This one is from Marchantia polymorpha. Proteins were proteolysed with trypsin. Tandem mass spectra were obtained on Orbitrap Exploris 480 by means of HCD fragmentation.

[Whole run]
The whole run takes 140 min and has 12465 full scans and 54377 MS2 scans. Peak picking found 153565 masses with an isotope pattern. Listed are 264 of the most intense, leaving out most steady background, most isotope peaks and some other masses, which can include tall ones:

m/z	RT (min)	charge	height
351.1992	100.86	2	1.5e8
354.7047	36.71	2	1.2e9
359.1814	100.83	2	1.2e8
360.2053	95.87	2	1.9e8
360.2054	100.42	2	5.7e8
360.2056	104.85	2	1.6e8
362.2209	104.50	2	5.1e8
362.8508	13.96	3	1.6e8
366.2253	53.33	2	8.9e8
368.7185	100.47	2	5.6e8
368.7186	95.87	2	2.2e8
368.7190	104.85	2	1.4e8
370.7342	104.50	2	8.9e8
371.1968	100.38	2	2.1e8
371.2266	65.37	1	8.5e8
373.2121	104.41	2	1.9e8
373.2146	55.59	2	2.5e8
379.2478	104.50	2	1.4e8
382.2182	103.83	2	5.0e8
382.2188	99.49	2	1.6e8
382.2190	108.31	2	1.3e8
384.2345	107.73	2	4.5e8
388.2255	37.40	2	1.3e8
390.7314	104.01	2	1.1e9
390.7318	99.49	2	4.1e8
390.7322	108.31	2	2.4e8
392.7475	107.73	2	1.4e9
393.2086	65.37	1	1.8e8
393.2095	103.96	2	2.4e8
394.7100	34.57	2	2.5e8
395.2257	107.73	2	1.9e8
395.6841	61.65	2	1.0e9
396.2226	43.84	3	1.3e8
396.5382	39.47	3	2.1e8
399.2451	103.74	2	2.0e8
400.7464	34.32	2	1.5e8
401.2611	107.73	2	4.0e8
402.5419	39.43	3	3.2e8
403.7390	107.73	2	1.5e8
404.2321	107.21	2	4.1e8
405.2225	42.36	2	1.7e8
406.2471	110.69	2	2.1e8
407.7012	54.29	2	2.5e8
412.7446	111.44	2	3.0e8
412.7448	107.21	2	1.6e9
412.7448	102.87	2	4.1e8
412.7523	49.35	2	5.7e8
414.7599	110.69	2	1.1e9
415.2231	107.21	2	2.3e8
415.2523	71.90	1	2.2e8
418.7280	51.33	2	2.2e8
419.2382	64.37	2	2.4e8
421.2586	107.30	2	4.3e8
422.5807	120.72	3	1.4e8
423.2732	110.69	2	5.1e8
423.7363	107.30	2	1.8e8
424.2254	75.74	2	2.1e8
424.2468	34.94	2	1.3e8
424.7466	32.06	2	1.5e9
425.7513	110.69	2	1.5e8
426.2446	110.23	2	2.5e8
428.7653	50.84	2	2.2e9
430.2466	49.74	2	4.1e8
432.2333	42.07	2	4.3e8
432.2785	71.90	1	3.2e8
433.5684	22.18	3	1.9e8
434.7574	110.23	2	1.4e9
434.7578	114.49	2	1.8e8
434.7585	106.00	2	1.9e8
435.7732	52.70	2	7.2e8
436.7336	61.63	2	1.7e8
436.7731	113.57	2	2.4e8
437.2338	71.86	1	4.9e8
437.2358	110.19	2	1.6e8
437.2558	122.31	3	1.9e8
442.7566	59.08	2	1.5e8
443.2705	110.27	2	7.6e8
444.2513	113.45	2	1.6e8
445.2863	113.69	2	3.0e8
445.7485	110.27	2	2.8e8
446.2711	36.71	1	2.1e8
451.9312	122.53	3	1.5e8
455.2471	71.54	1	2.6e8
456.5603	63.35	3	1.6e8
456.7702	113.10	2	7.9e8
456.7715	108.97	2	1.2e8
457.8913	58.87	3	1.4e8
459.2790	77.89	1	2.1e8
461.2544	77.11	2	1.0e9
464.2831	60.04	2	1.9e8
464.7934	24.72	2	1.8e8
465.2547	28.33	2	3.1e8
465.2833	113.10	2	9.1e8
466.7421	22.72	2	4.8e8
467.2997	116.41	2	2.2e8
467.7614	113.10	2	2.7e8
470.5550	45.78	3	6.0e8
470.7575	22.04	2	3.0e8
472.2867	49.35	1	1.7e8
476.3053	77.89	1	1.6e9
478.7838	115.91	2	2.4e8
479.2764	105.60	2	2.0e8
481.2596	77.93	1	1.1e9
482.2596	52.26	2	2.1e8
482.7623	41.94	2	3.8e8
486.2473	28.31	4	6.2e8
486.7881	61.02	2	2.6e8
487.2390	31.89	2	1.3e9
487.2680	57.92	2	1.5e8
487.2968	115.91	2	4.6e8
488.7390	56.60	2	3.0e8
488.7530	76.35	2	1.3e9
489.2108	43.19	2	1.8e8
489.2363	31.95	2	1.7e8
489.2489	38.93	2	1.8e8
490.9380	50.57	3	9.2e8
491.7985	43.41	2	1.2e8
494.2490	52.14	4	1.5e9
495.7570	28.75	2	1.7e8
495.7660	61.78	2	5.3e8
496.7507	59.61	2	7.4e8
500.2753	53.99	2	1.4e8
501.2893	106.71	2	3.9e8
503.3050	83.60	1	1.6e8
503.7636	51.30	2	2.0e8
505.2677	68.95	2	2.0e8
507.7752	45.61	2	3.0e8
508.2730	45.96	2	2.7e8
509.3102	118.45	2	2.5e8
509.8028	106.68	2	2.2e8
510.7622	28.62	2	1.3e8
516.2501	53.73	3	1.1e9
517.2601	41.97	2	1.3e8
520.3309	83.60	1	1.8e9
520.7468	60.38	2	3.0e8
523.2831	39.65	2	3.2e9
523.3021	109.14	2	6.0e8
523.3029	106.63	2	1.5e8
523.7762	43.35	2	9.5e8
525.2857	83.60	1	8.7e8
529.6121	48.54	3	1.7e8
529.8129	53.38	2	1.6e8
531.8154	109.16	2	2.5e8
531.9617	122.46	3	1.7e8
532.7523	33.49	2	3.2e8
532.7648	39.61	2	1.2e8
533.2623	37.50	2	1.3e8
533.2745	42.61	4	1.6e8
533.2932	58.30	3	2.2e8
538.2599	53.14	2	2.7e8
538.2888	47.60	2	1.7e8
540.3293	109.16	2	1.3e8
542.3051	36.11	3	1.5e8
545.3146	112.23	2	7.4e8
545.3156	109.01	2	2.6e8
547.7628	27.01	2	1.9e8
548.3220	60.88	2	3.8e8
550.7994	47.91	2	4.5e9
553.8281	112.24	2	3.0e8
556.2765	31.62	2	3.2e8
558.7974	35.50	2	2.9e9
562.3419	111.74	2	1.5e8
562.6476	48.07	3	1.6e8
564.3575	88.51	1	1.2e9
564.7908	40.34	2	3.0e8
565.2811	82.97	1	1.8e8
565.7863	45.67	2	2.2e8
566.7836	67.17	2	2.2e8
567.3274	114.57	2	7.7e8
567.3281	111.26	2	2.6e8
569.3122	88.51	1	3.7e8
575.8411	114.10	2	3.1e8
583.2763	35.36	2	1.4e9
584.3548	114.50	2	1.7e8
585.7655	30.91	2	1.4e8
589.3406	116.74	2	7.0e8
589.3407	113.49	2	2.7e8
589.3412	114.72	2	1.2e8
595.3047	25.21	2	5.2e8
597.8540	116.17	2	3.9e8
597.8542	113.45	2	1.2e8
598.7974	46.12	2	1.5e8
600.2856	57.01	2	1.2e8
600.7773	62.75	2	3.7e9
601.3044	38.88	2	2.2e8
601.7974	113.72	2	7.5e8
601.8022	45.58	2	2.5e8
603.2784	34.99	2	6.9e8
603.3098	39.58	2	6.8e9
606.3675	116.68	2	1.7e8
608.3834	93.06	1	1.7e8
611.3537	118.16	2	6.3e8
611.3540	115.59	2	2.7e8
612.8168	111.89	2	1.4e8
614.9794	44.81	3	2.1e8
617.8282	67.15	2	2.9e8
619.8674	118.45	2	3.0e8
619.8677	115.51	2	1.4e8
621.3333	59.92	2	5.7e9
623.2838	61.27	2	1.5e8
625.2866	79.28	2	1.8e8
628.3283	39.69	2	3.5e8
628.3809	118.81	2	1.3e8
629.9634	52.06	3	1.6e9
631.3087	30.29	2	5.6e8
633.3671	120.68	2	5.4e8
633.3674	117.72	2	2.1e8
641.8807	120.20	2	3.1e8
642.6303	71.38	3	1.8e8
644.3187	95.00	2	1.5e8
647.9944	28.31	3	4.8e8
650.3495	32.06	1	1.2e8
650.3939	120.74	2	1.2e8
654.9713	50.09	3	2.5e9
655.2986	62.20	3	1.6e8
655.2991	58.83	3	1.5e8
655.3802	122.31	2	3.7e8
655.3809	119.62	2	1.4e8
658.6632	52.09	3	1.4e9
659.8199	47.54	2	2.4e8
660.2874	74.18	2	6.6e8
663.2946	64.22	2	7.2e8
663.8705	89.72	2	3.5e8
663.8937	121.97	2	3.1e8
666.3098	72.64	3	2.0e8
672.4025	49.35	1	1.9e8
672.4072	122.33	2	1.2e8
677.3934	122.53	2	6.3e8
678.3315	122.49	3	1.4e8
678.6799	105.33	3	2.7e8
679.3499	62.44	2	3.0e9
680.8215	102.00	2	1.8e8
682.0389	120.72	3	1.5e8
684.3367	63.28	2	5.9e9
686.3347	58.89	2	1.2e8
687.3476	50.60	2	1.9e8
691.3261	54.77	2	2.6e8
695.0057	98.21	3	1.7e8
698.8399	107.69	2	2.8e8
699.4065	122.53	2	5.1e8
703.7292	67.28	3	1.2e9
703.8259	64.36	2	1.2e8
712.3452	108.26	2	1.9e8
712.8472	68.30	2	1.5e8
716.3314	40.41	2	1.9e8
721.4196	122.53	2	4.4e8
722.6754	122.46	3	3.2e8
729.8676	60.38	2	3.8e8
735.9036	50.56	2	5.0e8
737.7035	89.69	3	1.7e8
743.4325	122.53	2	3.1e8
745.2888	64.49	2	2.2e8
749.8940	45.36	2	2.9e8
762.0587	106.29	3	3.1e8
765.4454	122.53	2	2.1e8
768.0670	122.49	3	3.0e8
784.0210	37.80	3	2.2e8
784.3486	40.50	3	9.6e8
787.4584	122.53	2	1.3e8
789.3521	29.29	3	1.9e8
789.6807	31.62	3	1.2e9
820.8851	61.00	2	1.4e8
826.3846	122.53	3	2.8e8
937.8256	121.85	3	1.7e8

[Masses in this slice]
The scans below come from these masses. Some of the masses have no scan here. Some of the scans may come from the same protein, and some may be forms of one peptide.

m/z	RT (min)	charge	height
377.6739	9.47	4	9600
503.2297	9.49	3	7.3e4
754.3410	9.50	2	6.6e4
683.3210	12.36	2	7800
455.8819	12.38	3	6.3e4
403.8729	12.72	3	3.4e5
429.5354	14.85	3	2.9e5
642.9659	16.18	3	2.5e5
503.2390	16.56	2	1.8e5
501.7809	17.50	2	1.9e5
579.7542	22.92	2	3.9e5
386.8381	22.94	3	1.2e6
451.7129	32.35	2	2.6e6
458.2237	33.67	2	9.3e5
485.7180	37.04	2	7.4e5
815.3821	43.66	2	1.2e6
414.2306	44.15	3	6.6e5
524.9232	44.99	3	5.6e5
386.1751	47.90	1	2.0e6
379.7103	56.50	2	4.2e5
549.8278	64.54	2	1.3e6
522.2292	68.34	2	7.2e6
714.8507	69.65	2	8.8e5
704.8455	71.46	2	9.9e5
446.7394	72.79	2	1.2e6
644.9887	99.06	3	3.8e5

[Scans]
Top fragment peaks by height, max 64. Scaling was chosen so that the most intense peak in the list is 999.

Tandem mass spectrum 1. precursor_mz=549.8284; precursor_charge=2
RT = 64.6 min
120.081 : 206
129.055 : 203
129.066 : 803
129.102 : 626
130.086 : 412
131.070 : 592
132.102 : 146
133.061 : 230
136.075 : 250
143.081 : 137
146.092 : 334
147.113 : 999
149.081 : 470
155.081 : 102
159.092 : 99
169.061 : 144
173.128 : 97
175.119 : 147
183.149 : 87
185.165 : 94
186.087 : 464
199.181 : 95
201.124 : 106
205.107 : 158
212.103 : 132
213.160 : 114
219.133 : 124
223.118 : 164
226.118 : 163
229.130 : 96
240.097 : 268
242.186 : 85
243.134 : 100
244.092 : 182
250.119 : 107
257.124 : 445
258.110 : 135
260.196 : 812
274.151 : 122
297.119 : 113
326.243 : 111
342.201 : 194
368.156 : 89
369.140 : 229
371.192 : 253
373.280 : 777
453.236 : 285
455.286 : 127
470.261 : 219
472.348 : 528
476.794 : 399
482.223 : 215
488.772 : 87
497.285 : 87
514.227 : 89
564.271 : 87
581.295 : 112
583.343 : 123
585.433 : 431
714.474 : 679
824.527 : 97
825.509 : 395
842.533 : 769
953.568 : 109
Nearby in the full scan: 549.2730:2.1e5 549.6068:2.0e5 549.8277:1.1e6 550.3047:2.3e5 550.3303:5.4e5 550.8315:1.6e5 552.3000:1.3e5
Labelled peaks:
| m/z | ion |
|---|---|
| 147.113 | y1 |
| 260.196 | y2 |
| 373.280 | y3 |
| 472.348 | y4 |
| 585.433 | y5 |
| 714.474 | y6 |
| 842.533 | y7 |
| 129.066 | b2 |
| 257.124 | b3 |
| 514.227 | b5 |
| 129.102 | y1-H2O |
| 130.086 | y1-NH3 |
| 242.186 | y2-H2O |
| 824.527 | y7-H2O |
| 825.509 | y7-NH3 |
| 953.568 | y8-NH3 |
| 476.794 | y8-H2O++ |
| 240.097 | b3-NH3 |
| 368.156 | b4-NH3 |
| 229.130 | a3 |
| 185.165 | internal LV-CO |
| 186.087 | internal GQ |
| 213.160 | internal LV |
| 243.134 | internal EL |
| 258.110 | internal QE |
| 326.243 | internal LVI |
| 342.201 | internal ELV |
| 371.192 | internal QEL |
| 455.286 | internal ELVI |
| 470.261 | internal QELV |
Likeliest peptide: AGQQELVILK
Match confidence: confident
Source protein: Serine/threonine-protein kinase PRP4 homolog (AXG93_2528s1730, A0A176WNW4)

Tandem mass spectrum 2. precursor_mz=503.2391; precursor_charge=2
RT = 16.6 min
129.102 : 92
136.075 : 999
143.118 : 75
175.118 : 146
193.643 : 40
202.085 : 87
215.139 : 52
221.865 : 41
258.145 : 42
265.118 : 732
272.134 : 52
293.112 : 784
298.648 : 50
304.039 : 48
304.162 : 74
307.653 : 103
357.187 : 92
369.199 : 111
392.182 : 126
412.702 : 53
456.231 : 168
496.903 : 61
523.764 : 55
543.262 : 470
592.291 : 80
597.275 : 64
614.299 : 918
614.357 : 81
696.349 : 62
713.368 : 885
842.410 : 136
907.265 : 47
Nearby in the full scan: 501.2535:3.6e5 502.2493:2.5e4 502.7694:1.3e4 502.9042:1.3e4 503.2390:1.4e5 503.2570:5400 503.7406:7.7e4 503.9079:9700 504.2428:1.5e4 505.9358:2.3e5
Labelled peaks:
| m/z | ion |
|---|---|
| 175.118 | y1 |
| 369.199 | y3 |
| 456.231 | y4 |
| 543.262 | y5 |
| 272.134 | y5++ |
| 614.299 | y6 |
| 307.653 | y6++ |
| 713.368 | y7 |
| 357.187 | y7++ |
| 842.410 | y8 |
| 293.112 | b2 |
| 392.182 | b3 |
| 597.275 | y6-NH3 |
| 298.648 | y6-H2O++ |
| 412.702 | y8-H2O++ |
| 265.118 | a2 |
| 258.145 | internal VAS |
| 136.075 | immonium Y |
Likeliest peptide: YEVASSHGR
Match confidence: confident
Source protein: Serine/threonine-protein kinase PRP4 homolog (AXG93_2528s1730, A0A176WNW4)

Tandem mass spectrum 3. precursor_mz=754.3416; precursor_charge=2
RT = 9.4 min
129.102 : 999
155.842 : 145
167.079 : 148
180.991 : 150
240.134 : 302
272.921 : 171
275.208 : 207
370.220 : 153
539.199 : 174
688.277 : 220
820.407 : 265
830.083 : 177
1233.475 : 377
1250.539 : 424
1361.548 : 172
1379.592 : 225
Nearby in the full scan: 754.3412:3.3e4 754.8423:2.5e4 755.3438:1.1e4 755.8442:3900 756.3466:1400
Labelled peaks:
| m/z | ion |
|---|---|
| 275.208 | y2 |
| 820.407 | y7 |
| 1250.539 | y11 |
| 1379.592 | y12 |
| 688.277 | b6 |
| 1233.475 | b11 |
| 129.102 | y1-H2O |
| 240.134 | b2-H2O |
Likeliest peptide: KEEDADATEEDKK
Match confidence: fairly confident
Source protein: 40S ribosomal protein S8 (AXG93_4343s1180, A0A176VVF4)

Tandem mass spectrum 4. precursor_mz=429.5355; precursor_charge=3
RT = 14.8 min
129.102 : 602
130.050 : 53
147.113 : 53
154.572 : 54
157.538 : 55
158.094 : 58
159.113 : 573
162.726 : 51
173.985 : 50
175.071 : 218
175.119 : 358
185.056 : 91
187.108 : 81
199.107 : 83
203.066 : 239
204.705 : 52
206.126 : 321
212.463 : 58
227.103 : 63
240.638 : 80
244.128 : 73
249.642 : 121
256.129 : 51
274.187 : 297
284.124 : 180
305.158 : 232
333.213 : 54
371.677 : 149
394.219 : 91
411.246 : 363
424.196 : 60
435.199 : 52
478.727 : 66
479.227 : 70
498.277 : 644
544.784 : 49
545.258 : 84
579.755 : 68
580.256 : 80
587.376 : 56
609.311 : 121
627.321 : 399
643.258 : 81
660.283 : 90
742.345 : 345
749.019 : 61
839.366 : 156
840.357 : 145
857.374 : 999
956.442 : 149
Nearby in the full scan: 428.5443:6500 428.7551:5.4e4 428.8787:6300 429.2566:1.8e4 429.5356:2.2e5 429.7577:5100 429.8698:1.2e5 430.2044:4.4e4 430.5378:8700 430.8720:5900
Labelled peaks:
| m/z | ion |
|---|---|
| 175.119 | y1 |
| 274.187 | y2 |
| 411.246 | y3 |
| 206.126 | y3++ |
| 498.277 | y4 |
| 249.642 | y4++ |
| 627.321 | y5 |
| 742.345 | y6 |
| 371.677 | y6++ |
| 857.374 | y7 |
| 956.442 | y8 |
| 478.727 | y8++ |
| 579.755 | y10++ |
| 244.128 | b2 |
| 545.258 | b5 |
| 660.283 | b6 |
| 158.094 | y1-NH3 |
| 394.219 | y3-NH3 |
| 240.638 | y4-H2O++ |
| 609.311 | y5-H2O |
| 305.158 | y5-H2O++ |
| 839.366 | y7-H2O |
| 227.103 | b2-NH3 |
| 643.258 | b6-NH3 |
| 159.113 | internal SV-CO |
| 175.071 | internal DS-CO |
| 185.056 | internal DS-H2O |
| 187.108 | internal SV |
| 203.066 | internal DS |
| 479.227 | y8++ M+1 |
| 580.256 | y10++ M+1 |
Likeliest peptide: KDSVDDESHVR
Match confidence: confident
Source protein: Serine/threonine-protein kinase PRP4 homolog (AXG93_2528s1730, A0A176WNW4)

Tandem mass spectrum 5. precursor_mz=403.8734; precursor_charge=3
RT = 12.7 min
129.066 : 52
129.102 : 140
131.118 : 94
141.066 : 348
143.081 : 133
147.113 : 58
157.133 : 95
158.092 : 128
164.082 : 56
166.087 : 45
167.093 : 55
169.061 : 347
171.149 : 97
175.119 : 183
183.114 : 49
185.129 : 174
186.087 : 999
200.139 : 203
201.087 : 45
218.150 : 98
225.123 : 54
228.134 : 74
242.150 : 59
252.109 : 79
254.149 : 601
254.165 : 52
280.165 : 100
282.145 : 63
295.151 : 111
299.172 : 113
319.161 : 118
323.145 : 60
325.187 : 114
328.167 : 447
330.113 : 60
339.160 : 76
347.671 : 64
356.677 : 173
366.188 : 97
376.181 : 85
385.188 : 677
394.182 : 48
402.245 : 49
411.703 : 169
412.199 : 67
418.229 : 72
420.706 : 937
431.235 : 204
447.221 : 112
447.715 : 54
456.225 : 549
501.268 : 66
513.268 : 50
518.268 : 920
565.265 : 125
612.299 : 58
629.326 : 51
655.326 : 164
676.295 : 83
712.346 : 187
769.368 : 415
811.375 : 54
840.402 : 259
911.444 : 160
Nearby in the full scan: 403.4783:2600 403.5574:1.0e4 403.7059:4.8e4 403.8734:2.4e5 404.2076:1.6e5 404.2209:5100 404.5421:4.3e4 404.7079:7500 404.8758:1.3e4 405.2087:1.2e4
Labelled peaks:
| m/z | ion |
|---|---|
| 175.119 | y1 |
| 431.235 | y3 |
| 518.268 | y4 |
| 655.326 | y5 |
| 328.167 | y5++ |
| 712.346 | y6 |
| 356.677 | y6++ |
| 769.368 | y7 |
| 385.188 | y7++ |
| 840.402 | y8 |
| 420.706 | y8++ |
| 911.444 | y9 |
| 456.225 | y9++ |
| 186.087 | b2 |
| 299.172 | b3 |
| 319.161 | y5-H2O++ |
| 347.671 | y6-H2O++ |
| 376.181 | y7-H2O++ |
| 411.703 | y8-H2O++ |
| 447.221 | y9-H2O++ |
| 447.715 | y9-NH3++ |
| 169.061 | b2-NH3 |
| 282.145 | b3-NH3 |
| 158.092 | a2 |
| 129.066 | internal AG |
| 143.081 | internal AA |
| 157.133 | internal IA-CO |
| 185.129 | internal IA |
| 200.139 | internal NI-CO |
| 228.134 | internal NI |
| 252.109 | internal GGH |
| 323.145 | internal AGGH |
Likeliest peptide: ANIAAGGHSQQR
Match confidence: confident
Source protein: Cdc23 domain-containing protein (Mp_3g23310, A0AAF6B3X3)

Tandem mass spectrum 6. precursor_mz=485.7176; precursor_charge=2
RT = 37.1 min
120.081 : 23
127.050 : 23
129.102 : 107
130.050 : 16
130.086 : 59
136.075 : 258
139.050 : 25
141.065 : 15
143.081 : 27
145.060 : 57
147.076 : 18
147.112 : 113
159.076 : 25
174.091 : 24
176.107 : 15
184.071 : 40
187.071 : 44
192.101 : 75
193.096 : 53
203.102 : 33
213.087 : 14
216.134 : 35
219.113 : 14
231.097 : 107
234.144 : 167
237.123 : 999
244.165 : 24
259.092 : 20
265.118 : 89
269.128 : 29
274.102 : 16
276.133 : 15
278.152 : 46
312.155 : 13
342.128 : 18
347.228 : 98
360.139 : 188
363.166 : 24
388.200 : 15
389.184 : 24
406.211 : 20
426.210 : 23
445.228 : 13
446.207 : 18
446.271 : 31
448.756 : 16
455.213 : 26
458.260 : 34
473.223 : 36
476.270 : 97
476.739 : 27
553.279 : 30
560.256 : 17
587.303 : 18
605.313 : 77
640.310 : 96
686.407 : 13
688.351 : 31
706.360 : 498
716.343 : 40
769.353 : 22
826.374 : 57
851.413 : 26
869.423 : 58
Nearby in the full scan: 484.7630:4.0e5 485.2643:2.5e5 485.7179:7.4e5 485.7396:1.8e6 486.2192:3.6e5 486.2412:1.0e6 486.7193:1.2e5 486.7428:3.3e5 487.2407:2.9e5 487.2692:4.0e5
Labelled peaks:
| m/z | ion |
|---|---|
| 147.112 | y1 |
| 278.152 | y2 |
| 406.211 | y3 |
| 553.279 | y4 |
| 640.310 | y5 |
| 769.353 | y6 |
| 826.374 | y7 |
| 145.060 | b2 |
| 129.102 | y1-H2O |
| 130.086 | y1-NH3 |
| 388.200 | y3-H2O |
| 389.184 | y3-NH3 |
| 127.050 | b2-H2O |
| 184.071 | b3-H2O |
| 120.081 | immonium F |
Likeliest peptide: GSGESFQMK
Match confidence: fairly confident
Source protein: Altered inheritance of mitochondria protein 24, mitochondrial (Mp_4g15130, A0AAF6BA37)
Probable second peptide in the scan: TYTEELSK, 2+, precursor 485.74. Ions: y2 234.144, b2 265.118, y3 347.228, y4 476.270, y5 605.313, y6 706.360, y7 869.423

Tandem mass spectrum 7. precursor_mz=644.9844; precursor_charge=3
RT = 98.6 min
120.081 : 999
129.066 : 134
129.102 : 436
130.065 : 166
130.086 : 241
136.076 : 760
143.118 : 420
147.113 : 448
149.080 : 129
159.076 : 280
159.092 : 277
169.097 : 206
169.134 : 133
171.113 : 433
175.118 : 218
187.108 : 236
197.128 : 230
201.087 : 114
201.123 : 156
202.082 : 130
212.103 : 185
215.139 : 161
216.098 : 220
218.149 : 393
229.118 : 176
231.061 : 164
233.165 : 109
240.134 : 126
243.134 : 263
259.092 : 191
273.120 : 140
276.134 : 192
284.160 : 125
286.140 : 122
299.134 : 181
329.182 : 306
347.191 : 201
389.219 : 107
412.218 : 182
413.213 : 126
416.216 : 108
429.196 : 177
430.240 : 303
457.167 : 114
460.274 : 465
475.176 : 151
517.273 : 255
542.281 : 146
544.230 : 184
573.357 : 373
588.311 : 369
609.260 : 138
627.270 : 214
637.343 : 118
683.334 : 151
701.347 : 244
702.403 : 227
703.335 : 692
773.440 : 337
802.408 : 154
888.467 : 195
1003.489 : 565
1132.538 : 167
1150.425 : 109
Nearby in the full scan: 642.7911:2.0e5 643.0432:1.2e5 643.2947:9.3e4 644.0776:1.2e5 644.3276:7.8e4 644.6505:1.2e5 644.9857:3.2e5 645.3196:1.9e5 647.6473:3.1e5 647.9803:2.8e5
Labelled peaks:
| m/z | ion |
|---|---|
| 147.113 | y1 |
| 218.149 | y2 |
| 347.191 | y3 |
| 460.274 | y4 |
| 573.357 | y5 |
| 702.403 | y6 |
| 773.440 | y7 |
| 888.467 | y8 |
| 1003.489 | y9 |
| 1132.538 | y10 |
| 187.108 | b2 |
| 416.216 | b5 |
| 701.347 | b8 |
| 129.102 | y1-H2O |
| 130.086 | y1-NH3 |
| 201.123 | y2-NH3 |
| 329.182 | y3-H2O |
| 169.097 | b2-H2O |
| 240.134 | b3-H2O |
| 683.334 | b8-H2O |
| 216.098 | internal SAG |
| 286.140 | internal LGD |
| 429.196 | internal DAEI |
Likeliest peptide: VSAGTLGDVEDDAEILEAK picked at isotope +1
Match confidence: confident
Source protein: Serine/threonine-protein kinase PRP4 homolog (AXG93_2528s1730, A0A176WNW4)

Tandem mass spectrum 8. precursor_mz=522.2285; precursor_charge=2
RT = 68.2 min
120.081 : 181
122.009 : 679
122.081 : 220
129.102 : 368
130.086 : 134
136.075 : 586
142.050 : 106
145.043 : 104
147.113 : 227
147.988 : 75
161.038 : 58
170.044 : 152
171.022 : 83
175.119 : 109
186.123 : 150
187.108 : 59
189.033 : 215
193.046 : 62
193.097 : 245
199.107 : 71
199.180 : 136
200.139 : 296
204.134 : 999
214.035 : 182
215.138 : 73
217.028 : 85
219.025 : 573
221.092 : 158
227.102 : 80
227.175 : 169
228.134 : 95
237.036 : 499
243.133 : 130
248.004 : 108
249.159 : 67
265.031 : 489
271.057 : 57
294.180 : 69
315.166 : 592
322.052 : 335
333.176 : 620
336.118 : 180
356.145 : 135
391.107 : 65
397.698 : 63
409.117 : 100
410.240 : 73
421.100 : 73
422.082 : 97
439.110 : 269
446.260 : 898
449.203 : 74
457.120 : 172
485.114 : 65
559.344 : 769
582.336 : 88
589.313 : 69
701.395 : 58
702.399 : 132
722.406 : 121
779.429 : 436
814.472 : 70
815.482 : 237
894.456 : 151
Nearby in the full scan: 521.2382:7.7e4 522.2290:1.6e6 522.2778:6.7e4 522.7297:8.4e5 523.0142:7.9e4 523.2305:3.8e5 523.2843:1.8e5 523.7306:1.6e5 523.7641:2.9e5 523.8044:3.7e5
Labelled peaks:
| m/z | ion |
|---|---|
| 147.113 | y1 |
| 204.134 | y2 |
| 333.176 | y3 |
| 446.260 | y4 |
| 559.344 | y5 |
| 722.406 | y6 |
| 779.429 | y7 |
| 894.456 | y8 |
| 265.031 | b2 |
| 322.052 | b3 |
| 485.114 | b4 |
| 129.102 | y1-H2O |
| 130.086 | y1-NH3 |
| 186.123 | y2-H2O |
| 187.108 | y2-NH3 |
| 315.166 | y3-H2O |
| 122.009 | a1 |
| 237.036 | a2 |
| 457.120 | a4 |
| 193.097 | internal GY-CO |
| 199.180 | internal IL-CO |
| 215.138 | internal LE-CO |
| 221.092 | internal GY |
| 227.175 | internal IL |
| 243.133 | internal LE |
| 336.118 | internal DGY |
| 449.203 | internal DGYI |
| 136.075 | immonium Y |
Likeliest peptide: C[Methylthio]DGYILEGK
Match confidence: confident
Source protein: 40S ribosomal protein S8 (AXG93_4343s1180, A0A176VVF4)

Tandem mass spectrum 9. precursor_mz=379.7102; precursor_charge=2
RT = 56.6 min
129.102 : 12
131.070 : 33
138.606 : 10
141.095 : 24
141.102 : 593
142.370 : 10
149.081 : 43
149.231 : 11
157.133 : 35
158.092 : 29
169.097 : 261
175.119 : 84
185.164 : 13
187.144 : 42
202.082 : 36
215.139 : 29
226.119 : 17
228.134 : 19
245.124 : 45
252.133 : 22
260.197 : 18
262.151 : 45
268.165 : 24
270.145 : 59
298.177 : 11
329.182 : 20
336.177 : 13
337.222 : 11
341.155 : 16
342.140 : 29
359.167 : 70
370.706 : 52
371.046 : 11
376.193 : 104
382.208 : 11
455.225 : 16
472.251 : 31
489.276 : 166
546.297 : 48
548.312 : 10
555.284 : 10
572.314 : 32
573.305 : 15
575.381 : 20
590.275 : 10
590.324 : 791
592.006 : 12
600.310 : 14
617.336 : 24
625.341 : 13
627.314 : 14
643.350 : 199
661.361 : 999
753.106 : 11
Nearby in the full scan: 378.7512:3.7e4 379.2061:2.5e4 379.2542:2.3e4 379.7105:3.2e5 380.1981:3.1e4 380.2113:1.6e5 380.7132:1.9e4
Labelled peaks:
| m/z | ion |
|---|---|
| 175.119 | y1 |
| 262.151 | y2 |
| 376.193 | y3 |
| 489.276 | y4 |
| 590.324 | y5 |
| 661.361 | y6 |
| 169.097 | b2 |
| 270.145 | b3 |
| 158.092 | y1-NH3 |
| 245.124 | y2-NH3 |
| 359.167 | y3-NH3 |
| 472.251 | y4-NH3 |
| 572.314 | y5-H2O |
| 643.350 | y6-H2O |
| 252.133 | b3-H2O |
| 141.102 | a2 |
| 370.706 | precursor-H2O++ |
| 187.144 | internal TL-CO |
| 202.082 | internal NS |
| 215.139 | internal TL |
| 228.134 | internal LN |
| 329.182 | internal TLN |
Likeliest peptide: PATLNSR
Match confidence: confident
Source protein: Trypsin (P00761, Sus scrofa), a common contaminant

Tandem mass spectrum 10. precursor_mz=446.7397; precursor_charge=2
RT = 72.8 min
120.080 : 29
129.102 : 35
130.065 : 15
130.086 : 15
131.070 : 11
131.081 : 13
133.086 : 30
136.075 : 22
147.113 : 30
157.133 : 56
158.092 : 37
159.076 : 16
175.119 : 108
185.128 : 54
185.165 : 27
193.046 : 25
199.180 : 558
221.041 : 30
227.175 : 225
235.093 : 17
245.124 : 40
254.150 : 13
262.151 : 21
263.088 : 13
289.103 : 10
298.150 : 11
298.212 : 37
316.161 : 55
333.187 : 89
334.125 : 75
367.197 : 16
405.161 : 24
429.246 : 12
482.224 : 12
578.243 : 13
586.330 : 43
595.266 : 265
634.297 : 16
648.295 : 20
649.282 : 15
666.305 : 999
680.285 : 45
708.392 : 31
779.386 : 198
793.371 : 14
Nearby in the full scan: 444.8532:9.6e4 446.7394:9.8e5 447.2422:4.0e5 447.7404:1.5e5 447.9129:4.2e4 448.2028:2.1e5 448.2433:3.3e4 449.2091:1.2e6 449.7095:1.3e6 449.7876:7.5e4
Labelled peaks:
| m/z | ion |
|---|---|
| 175.119 | y1 |
| 262.151 | y2 |
| 333.187 | y3 |
| 595.266 | y5 |
| 666.305 | y6 |
| 779.386 | y7 |
| 227.175 | b2 |
| 298.212 | b3 |
| 158.092 | y1-NH3 |
| 245.124 | y2-NH3 |
| 316.161 | y3-NH3 |
| 429.246 | y4-NH3 |
| 578.243 | y5-NH3 |
| 648.295 | y6-H2O |
| 649.282 | y6-NH3 |
| 199.180 | a2 |
| 131.081 | internal AS-CO |
| 157.133 | internal LA-CO |
| 159.076 | internal AS |
| 185.128 | internal LA |
| 193.046 | internal AC[Methylthio]-CO |
| 221.041 | internal AC[Methylthio] |
| 235.093 | internal C[Methylthio]I-CO |
| 263.088 | internal C[Methylthio]I |
| 334.125 | internal LAC[Methylthio] |
| 405.161 | internal AC[Methylthio]IA |
Likeliest peptide: LLAC[Methylthio]IASR
Match confidence: confident
Source protein: 40S ribosomal protein S8 (AXG93_4343s1180, A0A176VVF4)

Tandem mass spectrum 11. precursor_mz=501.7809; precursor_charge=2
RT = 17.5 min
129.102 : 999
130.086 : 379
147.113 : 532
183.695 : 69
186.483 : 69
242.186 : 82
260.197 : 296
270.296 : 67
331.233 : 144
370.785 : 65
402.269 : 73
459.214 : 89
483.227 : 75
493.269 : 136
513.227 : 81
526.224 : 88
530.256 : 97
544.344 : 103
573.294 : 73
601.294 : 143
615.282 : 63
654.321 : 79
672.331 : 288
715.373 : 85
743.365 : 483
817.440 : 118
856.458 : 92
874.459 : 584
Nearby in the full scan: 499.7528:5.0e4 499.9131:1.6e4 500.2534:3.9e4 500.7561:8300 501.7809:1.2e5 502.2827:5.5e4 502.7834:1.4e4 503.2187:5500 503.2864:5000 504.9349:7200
Labelled peaks:
| m/z | ion |
|---|---|
| 147.113 | y1 |
| 260.197 | y2 |
| 331.233 | y3 |
| 402.269 | y4 |
| 544.344 | y6 |
| 817.440 | y9 |
| 874.459 | y10 |
| 459.214 | b5 |
| 530.256 | b6 |
| 601.294 | b7 |
| 672.331 | b8 |
| 743.365 | b9 |
| 856.458 | b10 |
| 129.102 | y1-H2O |
| 130.086 | y1-NH3 |
| 242.186 | y2-H2O |
| 513.227 | b6-NH3 |
| 654.321 | b8-H2O |
| 573.294 | a7 |
| 715.373 | a9 |
| 493.269 | precursor-NH3++ |
Likeliest peptide: KGGSEAAAALK
Match confidence: confident
Source protein: RNA-polymerase II-associated protein 3-like C-terminal domain-containing protein (Mp_5g17360, A0AAF6BJB7)

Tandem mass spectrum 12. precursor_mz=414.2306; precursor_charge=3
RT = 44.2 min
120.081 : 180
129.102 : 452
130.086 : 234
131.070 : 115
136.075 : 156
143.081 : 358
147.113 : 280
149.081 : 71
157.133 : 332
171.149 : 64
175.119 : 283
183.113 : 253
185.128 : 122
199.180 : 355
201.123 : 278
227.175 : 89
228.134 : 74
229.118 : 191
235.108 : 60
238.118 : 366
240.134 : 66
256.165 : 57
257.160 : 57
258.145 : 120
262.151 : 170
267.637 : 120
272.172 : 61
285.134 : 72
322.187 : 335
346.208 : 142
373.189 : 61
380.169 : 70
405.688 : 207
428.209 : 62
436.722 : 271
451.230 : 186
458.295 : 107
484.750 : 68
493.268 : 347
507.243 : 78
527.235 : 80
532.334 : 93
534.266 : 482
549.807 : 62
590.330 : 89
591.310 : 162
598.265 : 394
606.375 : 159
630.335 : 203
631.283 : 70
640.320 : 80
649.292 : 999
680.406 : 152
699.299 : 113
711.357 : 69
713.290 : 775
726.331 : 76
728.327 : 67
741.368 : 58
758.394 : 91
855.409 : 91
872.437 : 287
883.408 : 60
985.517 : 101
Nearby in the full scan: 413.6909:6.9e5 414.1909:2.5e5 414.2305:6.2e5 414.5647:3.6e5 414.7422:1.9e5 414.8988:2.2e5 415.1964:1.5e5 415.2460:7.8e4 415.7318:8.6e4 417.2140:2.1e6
Labelled peaks:
| m/z | ion |
|---|---|
| 147.113 | y1 |
| 346.208 | y3 |
| 630.335 | y5 |
| 758.394 | y6 |
| 872.437 | y7 |
| 436.722 | y7++ |
| 985.517 | y8 |
| 549.807 | y9++ |
| 143.081 | b2 |
| 256.165 | b3 |
| 129.102 | y1-H2O |
| 130.086 | y1-NH3 |
| 257.160 | y2-H2O |
| 258.145 | y2-NH3 |
| 741.368 | y6-NH3 |
| 855.409 | y7-NH3 |
| 428.209 | y7-NH3++ |
| 484.750 | y8-NH3++ |
| 380.169 | internal NQH |
| 527.235 | internal NQHF |
| 120.081 | immonium F |
Likeliest peptide: AALLNQHFAQK
Match confidence: confident
Source protein: glutamate--tRNA ligase (AXG93_3217s1490, A0A176VXX8)

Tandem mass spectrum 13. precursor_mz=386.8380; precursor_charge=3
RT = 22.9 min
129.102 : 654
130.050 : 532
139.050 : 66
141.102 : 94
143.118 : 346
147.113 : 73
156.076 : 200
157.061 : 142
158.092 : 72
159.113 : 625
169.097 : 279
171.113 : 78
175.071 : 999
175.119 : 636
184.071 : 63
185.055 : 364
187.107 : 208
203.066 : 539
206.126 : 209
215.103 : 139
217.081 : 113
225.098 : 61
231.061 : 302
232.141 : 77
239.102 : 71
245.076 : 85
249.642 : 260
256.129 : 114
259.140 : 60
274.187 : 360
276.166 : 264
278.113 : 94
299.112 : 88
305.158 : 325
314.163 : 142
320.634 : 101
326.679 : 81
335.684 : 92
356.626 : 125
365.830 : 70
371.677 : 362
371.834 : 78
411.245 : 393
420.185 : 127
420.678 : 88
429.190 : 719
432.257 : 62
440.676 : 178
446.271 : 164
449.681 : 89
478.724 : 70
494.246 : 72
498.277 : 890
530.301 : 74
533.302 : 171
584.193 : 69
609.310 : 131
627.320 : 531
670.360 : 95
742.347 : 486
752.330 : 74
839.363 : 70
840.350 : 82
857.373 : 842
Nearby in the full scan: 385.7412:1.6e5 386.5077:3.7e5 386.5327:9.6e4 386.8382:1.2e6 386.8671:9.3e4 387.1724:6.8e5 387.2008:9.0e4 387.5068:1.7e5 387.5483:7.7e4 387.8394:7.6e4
Compared with scan 4, the neutral mass is about 128.09 Da lighter. Shared peaks include that scan's y3++, y4, y4++, y5, y6, y6++, y7 and y8++.
Labelled peaks:
| m/z | ion |
|---|---|
| 175.119 | y1 |
| 274.187 | y2 |
| 411.245 | y3 |
| 206.126 | y3++ |
| 498.277 | y4 |
| 249.642 | y4++ |
| 627.320 | y5 |
| 314.163 | y5++ |
| 742.347 | y6 |
| 371.677 | y6++ |
| 857.373 | y7 |
| 429.190 | y7++ |
| 478.724 | y8++ |
| 203.066 | b2 |
| 158.092 | y1-NH3 |
| 609.310 | y5-H2O |
| 305.158 | y5-H2O++ |
| 839.363 | y7-H2O |
| 840.350 | y7-NH3 |
| 420.185 | y7-H2O++ |
| 420.678 | y7-NH3++ |
| 185.055 | b2-H2O |
| 175.071 | a2 |
| 159.113 | internal SV-CO |
| 169.097 | internal SV-H2O |
| 187.107 | internal SV |
| 215.103 | internal VD |
| 217.081 | internal ES |
| 225.098 | internal SH |
| 231.061 | internal DD |
| 245.076 | internal DE |
Likeliest peptide: DSVDDESHVR
Match confidence: confident
Source protein: Serine/threonine-protein kinase PRP4 homolog (AXG93_2528s1730, A0A176WNW4)

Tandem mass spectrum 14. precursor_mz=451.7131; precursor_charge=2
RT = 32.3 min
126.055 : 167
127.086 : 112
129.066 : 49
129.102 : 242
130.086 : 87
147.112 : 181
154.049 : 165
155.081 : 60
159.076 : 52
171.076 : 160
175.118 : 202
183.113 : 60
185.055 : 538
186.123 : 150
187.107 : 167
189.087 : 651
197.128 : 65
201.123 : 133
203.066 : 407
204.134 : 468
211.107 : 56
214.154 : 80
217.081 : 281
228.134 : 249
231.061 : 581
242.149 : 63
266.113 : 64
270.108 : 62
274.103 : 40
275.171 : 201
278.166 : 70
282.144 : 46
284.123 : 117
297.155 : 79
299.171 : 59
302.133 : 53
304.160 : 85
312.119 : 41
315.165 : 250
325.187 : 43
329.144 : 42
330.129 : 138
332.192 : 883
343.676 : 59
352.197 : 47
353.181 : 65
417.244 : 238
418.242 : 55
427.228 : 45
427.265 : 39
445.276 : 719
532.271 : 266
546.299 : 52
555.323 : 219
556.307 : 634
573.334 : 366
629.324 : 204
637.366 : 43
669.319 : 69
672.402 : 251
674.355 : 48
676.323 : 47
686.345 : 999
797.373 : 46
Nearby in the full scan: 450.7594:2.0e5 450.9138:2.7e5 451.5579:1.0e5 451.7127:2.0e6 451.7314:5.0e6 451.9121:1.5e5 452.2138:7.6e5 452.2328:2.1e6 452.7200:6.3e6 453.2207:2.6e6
Labelled peaks:
| m/z | ion |
|---|---|
| 175.118 | y1 |
| 304.160 | y2 |
| 417.244 | y3 |
| 532.271 | y4 |
| 629.324 | y5 |
| 315.165 | y5++ |
| 686.345 | y6 |
| 343.676 | y6++ |
| 217.081 | b2 |
| 274.103 | b3 |
| 669.319 | y6-NH3 |
| 797.373 | y7-H2O |
| 189.087 | a2 |
| 266.113 | internal EGP-H2O |
| 270.108 | internal GPD |
| 284.123 | internal EGP |
Likeliest peptide: SEGPDLER
Match confidence: confident
Source protein: Serine/threonine-protein kinase PRP4 homolog (AXG93_2528s1730, A0A176WNW4)

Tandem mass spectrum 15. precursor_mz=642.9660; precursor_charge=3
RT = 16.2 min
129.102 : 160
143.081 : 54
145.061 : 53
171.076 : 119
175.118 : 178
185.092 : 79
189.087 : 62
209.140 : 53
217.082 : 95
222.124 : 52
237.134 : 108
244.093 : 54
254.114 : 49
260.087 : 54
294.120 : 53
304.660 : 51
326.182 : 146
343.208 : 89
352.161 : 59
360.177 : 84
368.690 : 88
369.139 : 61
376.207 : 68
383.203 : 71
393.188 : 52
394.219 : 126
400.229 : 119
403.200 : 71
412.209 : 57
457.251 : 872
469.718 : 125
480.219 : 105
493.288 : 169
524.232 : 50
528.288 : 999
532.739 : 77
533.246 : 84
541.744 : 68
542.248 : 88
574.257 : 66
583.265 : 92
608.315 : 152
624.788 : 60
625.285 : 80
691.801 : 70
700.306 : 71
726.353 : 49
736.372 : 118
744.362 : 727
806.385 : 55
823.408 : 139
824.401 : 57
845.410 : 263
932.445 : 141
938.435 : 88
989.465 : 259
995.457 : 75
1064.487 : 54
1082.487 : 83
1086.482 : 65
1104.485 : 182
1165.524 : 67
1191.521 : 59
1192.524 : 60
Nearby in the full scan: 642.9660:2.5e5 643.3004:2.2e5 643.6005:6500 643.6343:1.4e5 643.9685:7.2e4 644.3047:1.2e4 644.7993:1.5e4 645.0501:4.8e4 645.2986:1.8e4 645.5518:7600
Labelled peaks:
| m/z | ion |
|---|---|
| 175.118 | y1 |
| 343.208 | y3 |
| 400.229 | y4 |
| 457.251 | y5 |
| 528.288 | y6 |
| 744.362 | y8 |
| 845.410 | y9 |
| 932.445 | y10 |
| 989.465 | y11 |
| 1104.485 | y12 |
| 1191.521 | y13 |
| 394.219 | b3 |
| 493.288 | b4 |
| 608.315 | b5 |
| 304.660 | b5++ |
| 736.372 | b6 |
| 368.690 | b6++ |
| 823.408 | b7 |
| 412.209 | b7++ |
| 938.435 | b8 |
| 469.718 | b8++ |
| 995.457 | b9 |
| 1082.487 | b10 |
| 541.744 | b10++ |
| 700.306 | b13++ |
| 326.182 | y3-NH3 |
| 383.203 | y4-NH3 |
| 726.353 | y8-H2O |
| 1086.482 | y12-H2O |
| 376.207 | b3-H2O |
| 360.177 | b6-NH3++ |
| 806.385 | b7-NH3 |
| 403.200 | b7-H2O++ |
| 532.739 | b10-H2O++ |
| 1165.524 | b11-H2O |
| 583.265 | b11-H2O++ |
| 145.061 | internal GS |
| 171.076 | internal ST-H2O |
| 189.087 | internal ST |
| 209.140 | internal HV-CO |
| 217.082 | internal TD |
| 237.134 | internal HV |
| 244.093 | internal DQ |
| 260.087 | internal SN[Deamidated]G |
| 352.161 | internal HVD |
| 480.219 | internal QHVD |
| 533.246 | b10-H2O++ M+1 |
| 542.248 | b10++ M+1 |
| 1192.524 | y13 M+1 |
Likeliest peptide: KQHVDQSN[Deamidated]GSTTDAGGPAR
Match confidence: confident
Source protein: Serine/threonine-protein kinase PRP4 homolog (AXG93_2528s1730, A0A176WNW4)

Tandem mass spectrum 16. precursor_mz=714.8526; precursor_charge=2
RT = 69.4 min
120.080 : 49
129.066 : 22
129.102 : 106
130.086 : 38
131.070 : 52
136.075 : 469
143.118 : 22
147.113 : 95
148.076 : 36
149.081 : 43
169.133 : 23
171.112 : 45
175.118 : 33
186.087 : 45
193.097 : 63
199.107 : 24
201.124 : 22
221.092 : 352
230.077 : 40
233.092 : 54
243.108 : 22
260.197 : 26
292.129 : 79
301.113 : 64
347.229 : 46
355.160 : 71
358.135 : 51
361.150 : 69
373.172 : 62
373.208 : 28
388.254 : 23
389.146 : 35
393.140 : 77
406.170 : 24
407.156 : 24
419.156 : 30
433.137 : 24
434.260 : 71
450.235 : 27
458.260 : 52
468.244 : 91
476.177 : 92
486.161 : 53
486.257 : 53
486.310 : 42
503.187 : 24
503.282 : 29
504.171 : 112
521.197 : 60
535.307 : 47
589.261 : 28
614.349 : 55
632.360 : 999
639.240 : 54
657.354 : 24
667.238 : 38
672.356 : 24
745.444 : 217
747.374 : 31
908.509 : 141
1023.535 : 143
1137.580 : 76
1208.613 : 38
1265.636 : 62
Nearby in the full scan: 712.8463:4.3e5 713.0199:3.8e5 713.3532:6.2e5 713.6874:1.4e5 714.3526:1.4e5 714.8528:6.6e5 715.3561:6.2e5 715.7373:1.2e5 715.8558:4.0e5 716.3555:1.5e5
Labelled peaks:
| m/z | ion |
|---|---|
| 147.113 | y1 |
| 260.197 | y2 |
| 347.229 | y3 |
| 434.260 | y4 |
| 535.307 | y5 |
| 632.360 | y6 |
| 745.444 | y7 |
| 908.509 | y8 |
| 1023.535 | y9 |
| 1137.580 | y10 |
| 1208.613 | y11 |
| 1265.636 | y12 |
| 221.092 | b2 |
| 292.129 | b3 |
| 406.170 | b4 |
| 521.197 | b5 |
| 129.102 | y1-H2O |
| 130.086 | y1-NH3 |
| 614.349 | y6-H2O |
| 389.146 | b4-NH3 |
| 503.187 | b5-H2O |
| 504.171 | b5-NH3 |
| 667.238 | b6-NH3 |
| 193.097 | a2 |
| 129.066 | internal GA |
| 171.112 | internal PT-CO |
| 186.087 | internal AN |
| 199.107 | internal PT |
| 201.124 | internal SI |
| 230.077 | internal ND |
| 243.108 | internal GAN |
| 301.113 | internal AND |
| 358.135 | internal GAND |
| 373.172 | internal PTSS |
| 393.140 | internal NDY |
| 486.257 | internal PTSSI |
| 136.075 | immonium Y |
Likeliest peptide: YGANDYIPTSSIK
Match confidence: confident
Source protein: Hydroxymethylglutaryl-CoA synthase (AXG93_4601s1120, A0A176W042)

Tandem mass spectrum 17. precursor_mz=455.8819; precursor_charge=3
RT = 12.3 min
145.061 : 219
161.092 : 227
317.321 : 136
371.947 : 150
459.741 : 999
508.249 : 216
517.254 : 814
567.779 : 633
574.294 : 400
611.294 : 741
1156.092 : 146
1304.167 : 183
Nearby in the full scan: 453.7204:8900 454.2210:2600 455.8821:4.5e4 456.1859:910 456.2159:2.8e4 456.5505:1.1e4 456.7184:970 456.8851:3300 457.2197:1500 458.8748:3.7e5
Labelled peaks:
| m/z | ion |
|---|---|
| 574.294 | y6 |
| 459.741 | y9++ |
| 517.254 | y10++ |
| 567.779 | y11++ |
| 611.294 | y12++ |
| 145.061 | b2 |
| 508.249 | y10-H2O++ |
Likeliest peptide: GSSTDTSRPSTGGR
Match confidence: fairly confident
Source protein: Rab-GAP TBC domain-containing protein (Mp_7g15660, A0AAF6C018)

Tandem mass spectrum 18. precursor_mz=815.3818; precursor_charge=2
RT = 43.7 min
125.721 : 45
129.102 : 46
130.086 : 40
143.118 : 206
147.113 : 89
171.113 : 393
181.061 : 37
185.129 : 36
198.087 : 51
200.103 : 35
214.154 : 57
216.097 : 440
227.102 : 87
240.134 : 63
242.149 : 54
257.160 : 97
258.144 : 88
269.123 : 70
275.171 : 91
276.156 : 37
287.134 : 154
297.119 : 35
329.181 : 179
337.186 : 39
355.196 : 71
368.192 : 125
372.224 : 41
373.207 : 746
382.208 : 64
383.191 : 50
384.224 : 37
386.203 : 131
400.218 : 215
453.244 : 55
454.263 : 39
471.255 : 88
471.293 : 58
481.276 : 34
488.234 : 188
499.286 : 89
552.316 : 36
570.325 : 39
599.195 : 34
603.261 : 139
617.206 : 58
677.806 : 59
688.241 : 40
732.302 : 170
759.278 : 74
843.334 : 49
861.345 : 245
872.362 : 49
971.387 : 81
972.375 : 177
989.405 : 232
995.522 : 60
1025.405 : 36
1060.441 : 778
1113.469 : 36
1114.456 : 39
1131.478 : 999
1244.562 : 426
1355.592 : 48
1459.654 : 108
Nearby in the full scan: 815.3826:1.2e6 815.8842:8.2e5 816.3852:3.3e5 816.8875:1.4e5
Labelled peaks:
| m/z | ion |
|---|---|
| 147.113 | y1 |
| 276.156 | y2 |
| 373.207 | y3 |
| 488.234 | y4 |
| 603.261 | y5 |
| 732.302 | y6 |
| 861.345 | y7 |
| 989.405 | y8 |
| 1060.441 | y9 |
| 1131.478 | y10 |
| 1244.562 | y11 |
| 1459.654 | y13 |
| 171.113 | b2 |
| 258.144 | b3 |
| 386.203 | b4 |
| 499.286 | b5 |
| 570.325 | b6 |
| 129.102 | y1-H2O |
| 130.086 | y1-NH3 |
| 355.196 | y3-H2O |
| 843.334 | y7-H2O |
| 971.387 | y8-H2O |
| 972.375 | y8-NH3 |
| 1113.469 | y10-H2O |
| 1114.456 | y10-NH3 |
| 1355.592 | y12-NH3 |
| 677.806 | y12-H2O++ |
| 240.134 | b3-H2O |
| 368.192 | b4-H2O |
| 481.276 | b5-H2O |
| 552.316 | b6-H2O |
| 143.118 | a2 |
| 471.293 | a5 |
| 185.129 | internal LA |
| 198.087 | internal SQ-H2O |
| 200.103 | internal AQ |
| 214.154 | internal QL-CO |
| 216.097 | internal SQ |
| 227.102 | internal PE |
| 242.149 | internal QL |
| 269.123 | internal ASQ-H2O |
| 287.134 | internal ASQ |
| 329.181 | internal SQL |
| 384.224 | internal QLAA |
| 400.218 | internal ASQL |
Likeliest peptide: VASQLAAQEEDDPEK
Match confidence: confident
Source protein: Serine/threonine-protein kinase PRP4 homolog (AXG93_2528s1730, A0A176WNW4)

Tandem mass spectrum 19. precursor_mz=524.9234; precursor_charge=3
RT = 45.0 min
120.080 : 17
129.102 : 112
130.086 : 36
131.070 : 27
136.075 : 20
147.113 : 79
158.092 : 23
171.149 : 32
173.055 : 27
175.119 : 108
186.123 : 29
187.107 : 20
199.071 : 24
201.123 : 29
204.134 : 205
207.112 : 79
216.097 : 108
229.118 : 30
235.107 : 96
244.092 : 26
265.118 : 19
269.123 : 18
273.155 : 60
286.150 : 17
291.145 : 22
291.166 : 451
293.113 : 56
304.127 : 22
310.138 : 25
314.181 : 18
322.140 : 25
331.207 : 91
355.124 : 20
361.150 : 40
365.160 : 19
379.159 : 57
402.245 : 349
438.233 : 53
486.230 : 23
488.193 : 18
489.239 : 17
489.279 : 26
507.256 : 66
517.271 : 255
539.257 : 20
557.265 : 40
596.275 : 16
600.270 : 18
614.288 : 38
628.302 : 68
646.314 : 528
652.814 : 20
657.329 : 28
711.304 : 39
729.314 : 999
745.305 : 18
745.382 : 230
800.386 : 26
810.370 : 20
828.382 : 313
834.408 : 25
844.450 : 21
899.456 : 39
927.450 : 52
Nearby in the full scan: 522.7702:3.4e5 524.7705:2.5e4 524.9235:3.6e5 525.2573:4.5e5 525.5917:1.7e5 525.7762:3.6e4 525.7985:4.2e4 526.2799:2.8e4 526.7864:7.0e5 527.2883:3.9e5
Labelled peaks:
| m/z | ion |
|---|---|
| 175.119 | y1 |
| 331.207 | y3 |
| 402.245 | y4 |
| 517.271 | y5 |
| 646.314 | y6 |
| 745.382 | y7 |
| 844.450 | y8 |
| 286.150 | b2 |
| 486.230 | b4 |
| 557.265 | b5 |
| 614.288 | b6 |
| 729.314 | b7 |
| 365.160 | b7++ |
| 828.382 | b8 |
| 927.450 | b9 |
| 158.092 | y1-NH3 |
| 314.181 | y3-NH3 |
| 628.302 | y6-H2O |
| 269.123 | b2-NH3 |
| 235.107 | b4-NH3++ |
| 539.257 | b5-H2O |
| 596.275 | b6-H2O |
| 711.304 | b7-H2O |
| 810.370 | b8-H2O |
| 800.386 | a8 |
| 899.456 | a9 |
| 173.055 | internal GD |
| 201.123 | internal VE-CO |
| 229.118 | internal VE |
| 244.092 | internal AGD |
Likeliest peptide: EREAAGDVVEDAGVR
Match confidence: confident
Source protein: Serine/threonine-protein kinase PRP4 homolog (AXG93_2528s1730, A0A176WNW4)

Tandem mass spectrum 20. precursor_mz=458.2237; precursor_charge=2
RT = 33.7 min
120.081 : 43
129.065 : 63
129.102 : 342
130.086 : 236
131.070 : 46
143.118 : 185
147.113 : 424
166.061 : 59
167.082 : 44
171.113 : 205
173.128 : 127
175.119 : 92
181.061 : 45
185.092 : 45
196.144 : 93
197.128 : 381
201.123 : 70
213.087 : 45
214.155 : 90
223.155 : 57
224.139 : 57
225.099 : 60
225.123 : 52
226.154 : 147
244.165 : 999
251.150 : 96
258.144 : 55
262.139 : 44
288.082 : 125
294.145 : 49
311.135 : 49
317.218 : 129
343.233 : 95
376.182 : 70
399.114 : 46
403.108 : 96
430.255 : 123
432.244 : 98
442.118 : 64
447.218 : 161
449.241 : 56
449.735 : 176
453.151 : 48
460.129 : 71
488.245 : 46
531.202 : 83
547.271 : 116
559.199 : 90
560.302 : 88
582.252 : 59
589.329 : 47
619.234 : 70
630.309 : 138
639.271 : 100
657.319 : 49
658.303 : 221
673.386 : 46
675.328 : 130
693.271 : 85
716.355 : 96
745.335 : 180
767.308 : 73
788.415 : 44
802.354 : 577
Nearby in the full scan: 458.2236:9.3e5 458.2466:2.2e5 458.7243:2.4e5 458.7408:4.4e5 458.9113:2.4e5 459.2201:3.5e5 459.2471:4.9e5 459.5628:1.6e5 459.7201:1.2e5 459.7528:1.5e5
Labelled peaks:
| m/z | ion |
|---|---|
| 147.113 | y1 |
| 244.165 | y2 |
| 343.233 | y3 |
| 630.309 | y6 |
| 745.335 | y7 |
| 802.354 | y8 |
| 171.113 | b2 |
| 129.102 | y1-H2O |
| 130.086 | y1-NH3 |
| 226.154 | y2-H2O |
| 143.118 | a2 |
| 258.144 | a3 |
| 288.082 | internal DGD |
| 403.108 | internal DGDD |
Likeliest peptide: LGDGDDVPK
Match confidence: fairly confident
Source protein: rRNA-processing protein EFG1 (AXG93_2912s1080, A0A176WGB5)

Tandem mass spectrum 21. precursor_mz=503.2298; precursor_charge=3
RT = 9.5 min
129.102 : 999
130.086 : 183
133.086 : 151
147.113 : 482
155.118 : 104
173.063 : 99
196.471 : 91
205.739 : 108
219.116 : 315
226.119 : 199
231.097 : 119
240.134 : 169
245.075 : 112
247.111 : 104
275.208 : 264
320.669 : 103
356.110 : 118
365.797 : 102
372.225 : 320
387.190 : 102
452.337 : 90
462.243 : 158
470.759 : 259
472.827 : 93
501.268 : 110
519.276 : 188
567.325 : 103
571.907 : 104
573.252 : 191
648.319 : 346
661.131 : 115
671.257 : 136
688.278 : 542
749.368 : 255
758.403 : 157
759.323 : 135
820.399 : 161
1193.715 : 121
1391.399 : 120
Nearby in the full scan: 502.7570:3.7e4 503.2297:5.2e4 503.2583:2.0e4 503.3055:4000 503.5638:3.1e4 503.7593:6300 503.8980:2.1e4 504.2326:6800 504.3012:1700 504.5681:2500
The same neutral mass as scan 3, in a different charge state and at about the same time. Shared peaks include scan 3's b6, y2 and y7.
Labelled peaks:
| m/z | ion |
|---|---|
| 147.113 | y1 |
| 275.208 | y2 |
| 519.276 | y4 |
| 648.319 | y5 |
| 749.368 | y6 |
| 820.399 | y7 |
| 387.190 | b3 |
| 573.252 | b5 |
| 688.278 | b6 |
| 759.323 | b7 |
| 129.102 | y1-H2O |
| 130.086 | y1-NH3 |
| 372.225 | y3-H2O |
| 501.268 | y4-H2O |
| 240.134 | b2-H2O |
| 671.257 | b6-NH3 |
| 231.097 | internal TE |
| 245.075 | internal ED |
Likeliest peptide: KEEDADATEEDKK
Match confidence: confident
Source protein: 40S ribosomal protein S8 (AXG93_4343s1180, A0A176VVF4)

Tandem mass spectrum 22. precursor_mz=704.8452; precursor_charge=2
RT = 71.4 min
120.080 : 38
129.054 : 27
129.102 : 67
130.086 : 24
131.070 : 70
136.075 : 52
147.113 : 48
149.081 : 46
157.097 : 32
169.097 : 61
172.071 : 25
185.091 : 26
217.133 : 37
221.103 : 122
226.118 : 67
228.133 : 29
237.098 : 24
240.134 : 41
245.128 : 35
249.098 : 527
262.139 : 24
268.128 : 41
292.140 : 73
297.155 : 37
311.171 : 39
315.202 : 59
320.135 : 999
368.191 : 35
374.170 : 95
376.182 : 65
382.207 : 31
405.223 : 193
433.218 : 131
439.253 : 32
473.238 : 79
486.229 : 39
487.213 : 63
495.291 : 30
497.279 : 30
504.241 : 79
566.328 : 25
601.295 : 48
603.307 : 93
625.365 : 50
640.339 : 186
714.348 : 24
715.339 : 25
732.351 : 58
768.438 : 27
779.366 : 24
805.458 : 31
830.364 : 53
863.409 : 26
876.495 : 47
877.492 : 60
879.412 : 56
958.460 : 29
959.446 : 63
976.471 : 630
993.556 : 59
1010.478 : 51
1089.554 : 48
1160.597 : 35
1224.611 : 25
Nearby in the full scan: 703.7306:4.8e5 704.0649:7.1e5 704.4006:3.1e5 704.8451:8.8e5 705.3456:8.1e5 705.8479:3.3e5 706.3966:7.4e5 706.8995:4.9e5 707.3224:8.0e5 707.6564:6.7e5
Labelled peaks:
| m/z | ion |
|---|---|
| 147.113 | y1 |
| 262.139 | y2 |
| 376.182 | y3 |
| 504.241 | y4 |
| 603.307 | y5 |
| 732.351 | y6 |
| 879.412 | y7 |
| 976.471 | y8 |
| 1089.554 | y9 |
| 1160.597 | y10 |
| 249.098 | b2 |
| 320.135 | b3 |
| 433.218 | b4 |
| 129.102 | y1-H2O |
| 130.086 | y1-NH3 |
| 486.229 | y4-H2O |
| 487.213 | y4-NH3 |
| 958.460 | y8-H2O |
| 959.446 | y8-NH3 |
| 221.103 | a2 |
| 292.140 | a3 |
| 405.223 | a4 |
| 217.133 | internal PF-CO |
| 228.133 | internal VQ |
| 245.128 | internal PF |
| 374.170 | internal PFE |
| 473.238 | internal PFEV |
| 601.295 | internal PFEVQ |
| 715.339 | internal PFEVQN |
| 120.080 | immonium F |
Likeliest peptide: [Gln->pyro-Glu]-QHALPFEVQNDK
Match confidence: confident
Source protein: Altered inheritance of mitochondria protein 24, mitochondrial (Mp_4g15130, A0AAF6BA37)
Probable second peptide in the scan: APAIAAAPAAAVAAPQAAPAAAPAK, 3+, precursor 703.73. Ions: b2 169.097, b3 240.134, y3 315.202, b6 495.291, b7 566.328, y7 625.365, b10 805.458, b11 876.495

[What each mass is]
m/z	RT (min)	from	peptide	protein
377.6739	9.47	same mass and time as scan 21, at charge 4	KEEDADATEEDKK	40S ribosomal protein S8 (A0A176VVF4)
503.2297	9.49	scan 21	KEEDADATEEDKK	40S ribosomal protein S8 (A0A176VVF4)
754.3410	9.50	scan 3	KEEDADATEEDKK	40S ribosomal protein S8 (A0A176VVF4)
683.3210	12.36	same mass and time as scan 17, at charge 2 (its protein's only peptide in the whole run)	GSSTDTSRPSTGGR	Rab-GAP TBC domain-containing protein (A0AAF6C018) (rests on one peptide)
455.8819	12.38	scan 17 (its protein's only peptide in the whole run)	GSSTDTSRPSTGGR	Rab-GAP TBC domain-containing protein (A0AAF6C018) (rests on one peptide)
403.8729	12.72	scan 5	ANIAAGGHSQQR	Cdc23 domain-containing protein (A0AAF6B3X3)
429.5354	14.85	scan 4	KDSVDDESHVR	Serine/threonine-protein kinase PRP4 homolog (A0A176WNW4)
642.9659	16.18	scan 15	KQHVDQSN[Deamidated]GSTTDAGGPAR	Serine/threonine-protein kinase PRP4 homolog (A0A176WNW4)
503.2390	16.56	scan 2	YEVASSHGR	Serine/threonine-protein kinase PRP4 homolog (A0A176WNW4)
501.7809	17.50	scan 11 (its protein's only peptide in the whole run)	KGGSEAAAALK	RNA-polymerase II-associated protein 3-like C-terminal domain-containing protein (A0AAF6BJB7) (rests on one peptide)
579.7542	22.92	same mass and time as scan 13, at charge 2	DSVDDESHVR	Serine/threonine-protein kinase PRP4 homolog (A0A176WNW4)
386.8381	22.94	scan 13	DSVDDESHVR	Serine/threonine-protein kinase PRP4 homolog (A0A176WNW4)
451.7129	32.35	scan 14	SEGPDLER	Serine/threonine-protein kinase PRP4 homolog (A0A176WNW4)
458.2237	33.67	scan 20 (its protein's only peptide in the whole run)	LGDGDDVPK	rRNA-processing protein EFG1 (A0A176WGB5) (rests on one peptide)
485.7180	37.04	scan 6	GSGESFQMK	Altered inheritance of mitochondria protein 24, mitochondrial (A0AAF6BA37)
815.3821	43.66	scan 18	VASQLAAQEEDDPEK	Serine/threonine-protein kinase PRP4 homolog (A0A176WNW4)
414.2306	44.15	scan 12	AALLNQHFAQK	glutamate--tRNA ligase (A0A176VXX8)
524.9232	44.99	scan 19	EREAAGDVVEDAGVR	Serine/threonine-protein kinase PRP4 homolog (A0A176WNW4)
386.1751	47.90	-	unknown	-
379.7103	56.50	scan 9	PATLNSR	Trypsin (P00761) of Sus scrofa, a contaminant
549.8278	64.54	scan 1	AGQQELVILK	Serine/threonine-protein kinase PRP4 homolog (A0A176WNW4)
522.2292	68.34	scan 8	C[Methylthio]DGYILEGK	40S ribosomal protein S8 (A0A176VVF4)
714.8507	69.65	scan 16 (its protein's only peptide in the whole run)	YGANDYIPTSSIK	Hydroxymethylglutaryl-CoA synthase (A0A176W042) (rests on one peptide)
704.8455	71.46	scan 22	[Gln->pyro-Glu]-QHALPFEVQNDK	Altered inheritance of mitochondria protein 24, mitochondrial (A0AAF6BA37)
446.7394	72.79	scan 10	LLAC[Methylthio]IASR	40S ribosomal protein S8 (A0A176VVF4)
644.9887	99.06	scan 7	VSAGTLGDVEDDAEILEAK picked at isotope +1	Serine/threonine-protein kinase PRP4 homolog (A0A176WNW4)

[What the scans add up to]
- Scans 1, 2, 4, 7, 13, 14, 15, 18 and 19: 9 peptides of Serine/threonine-protein kinase PRP4 homolog (AXG93_2528s1730, A0A176WNW4). These scans cover residues 36-54, 68-82, 170-180, 352-359, 764-778, 835-853, 950-958 and 994-1003 of its 1372 residues.
- Scans 3, 8, 10 and 21: 3 peptides of 40S ribosomal protein S8 (AXG93_4343s1180, A0A176VVF4). These scans cover residues 133-145, 176-183 and 190-198 of its 219 residues.
- Scans 6 and 22: 2 peptides of Altered inheritance of mitochondria protein 24, mitochondrial (Mp_4g15130, A0AAF6BA37). These scans cover residues 18-29 and 213-221 of its 243 residues.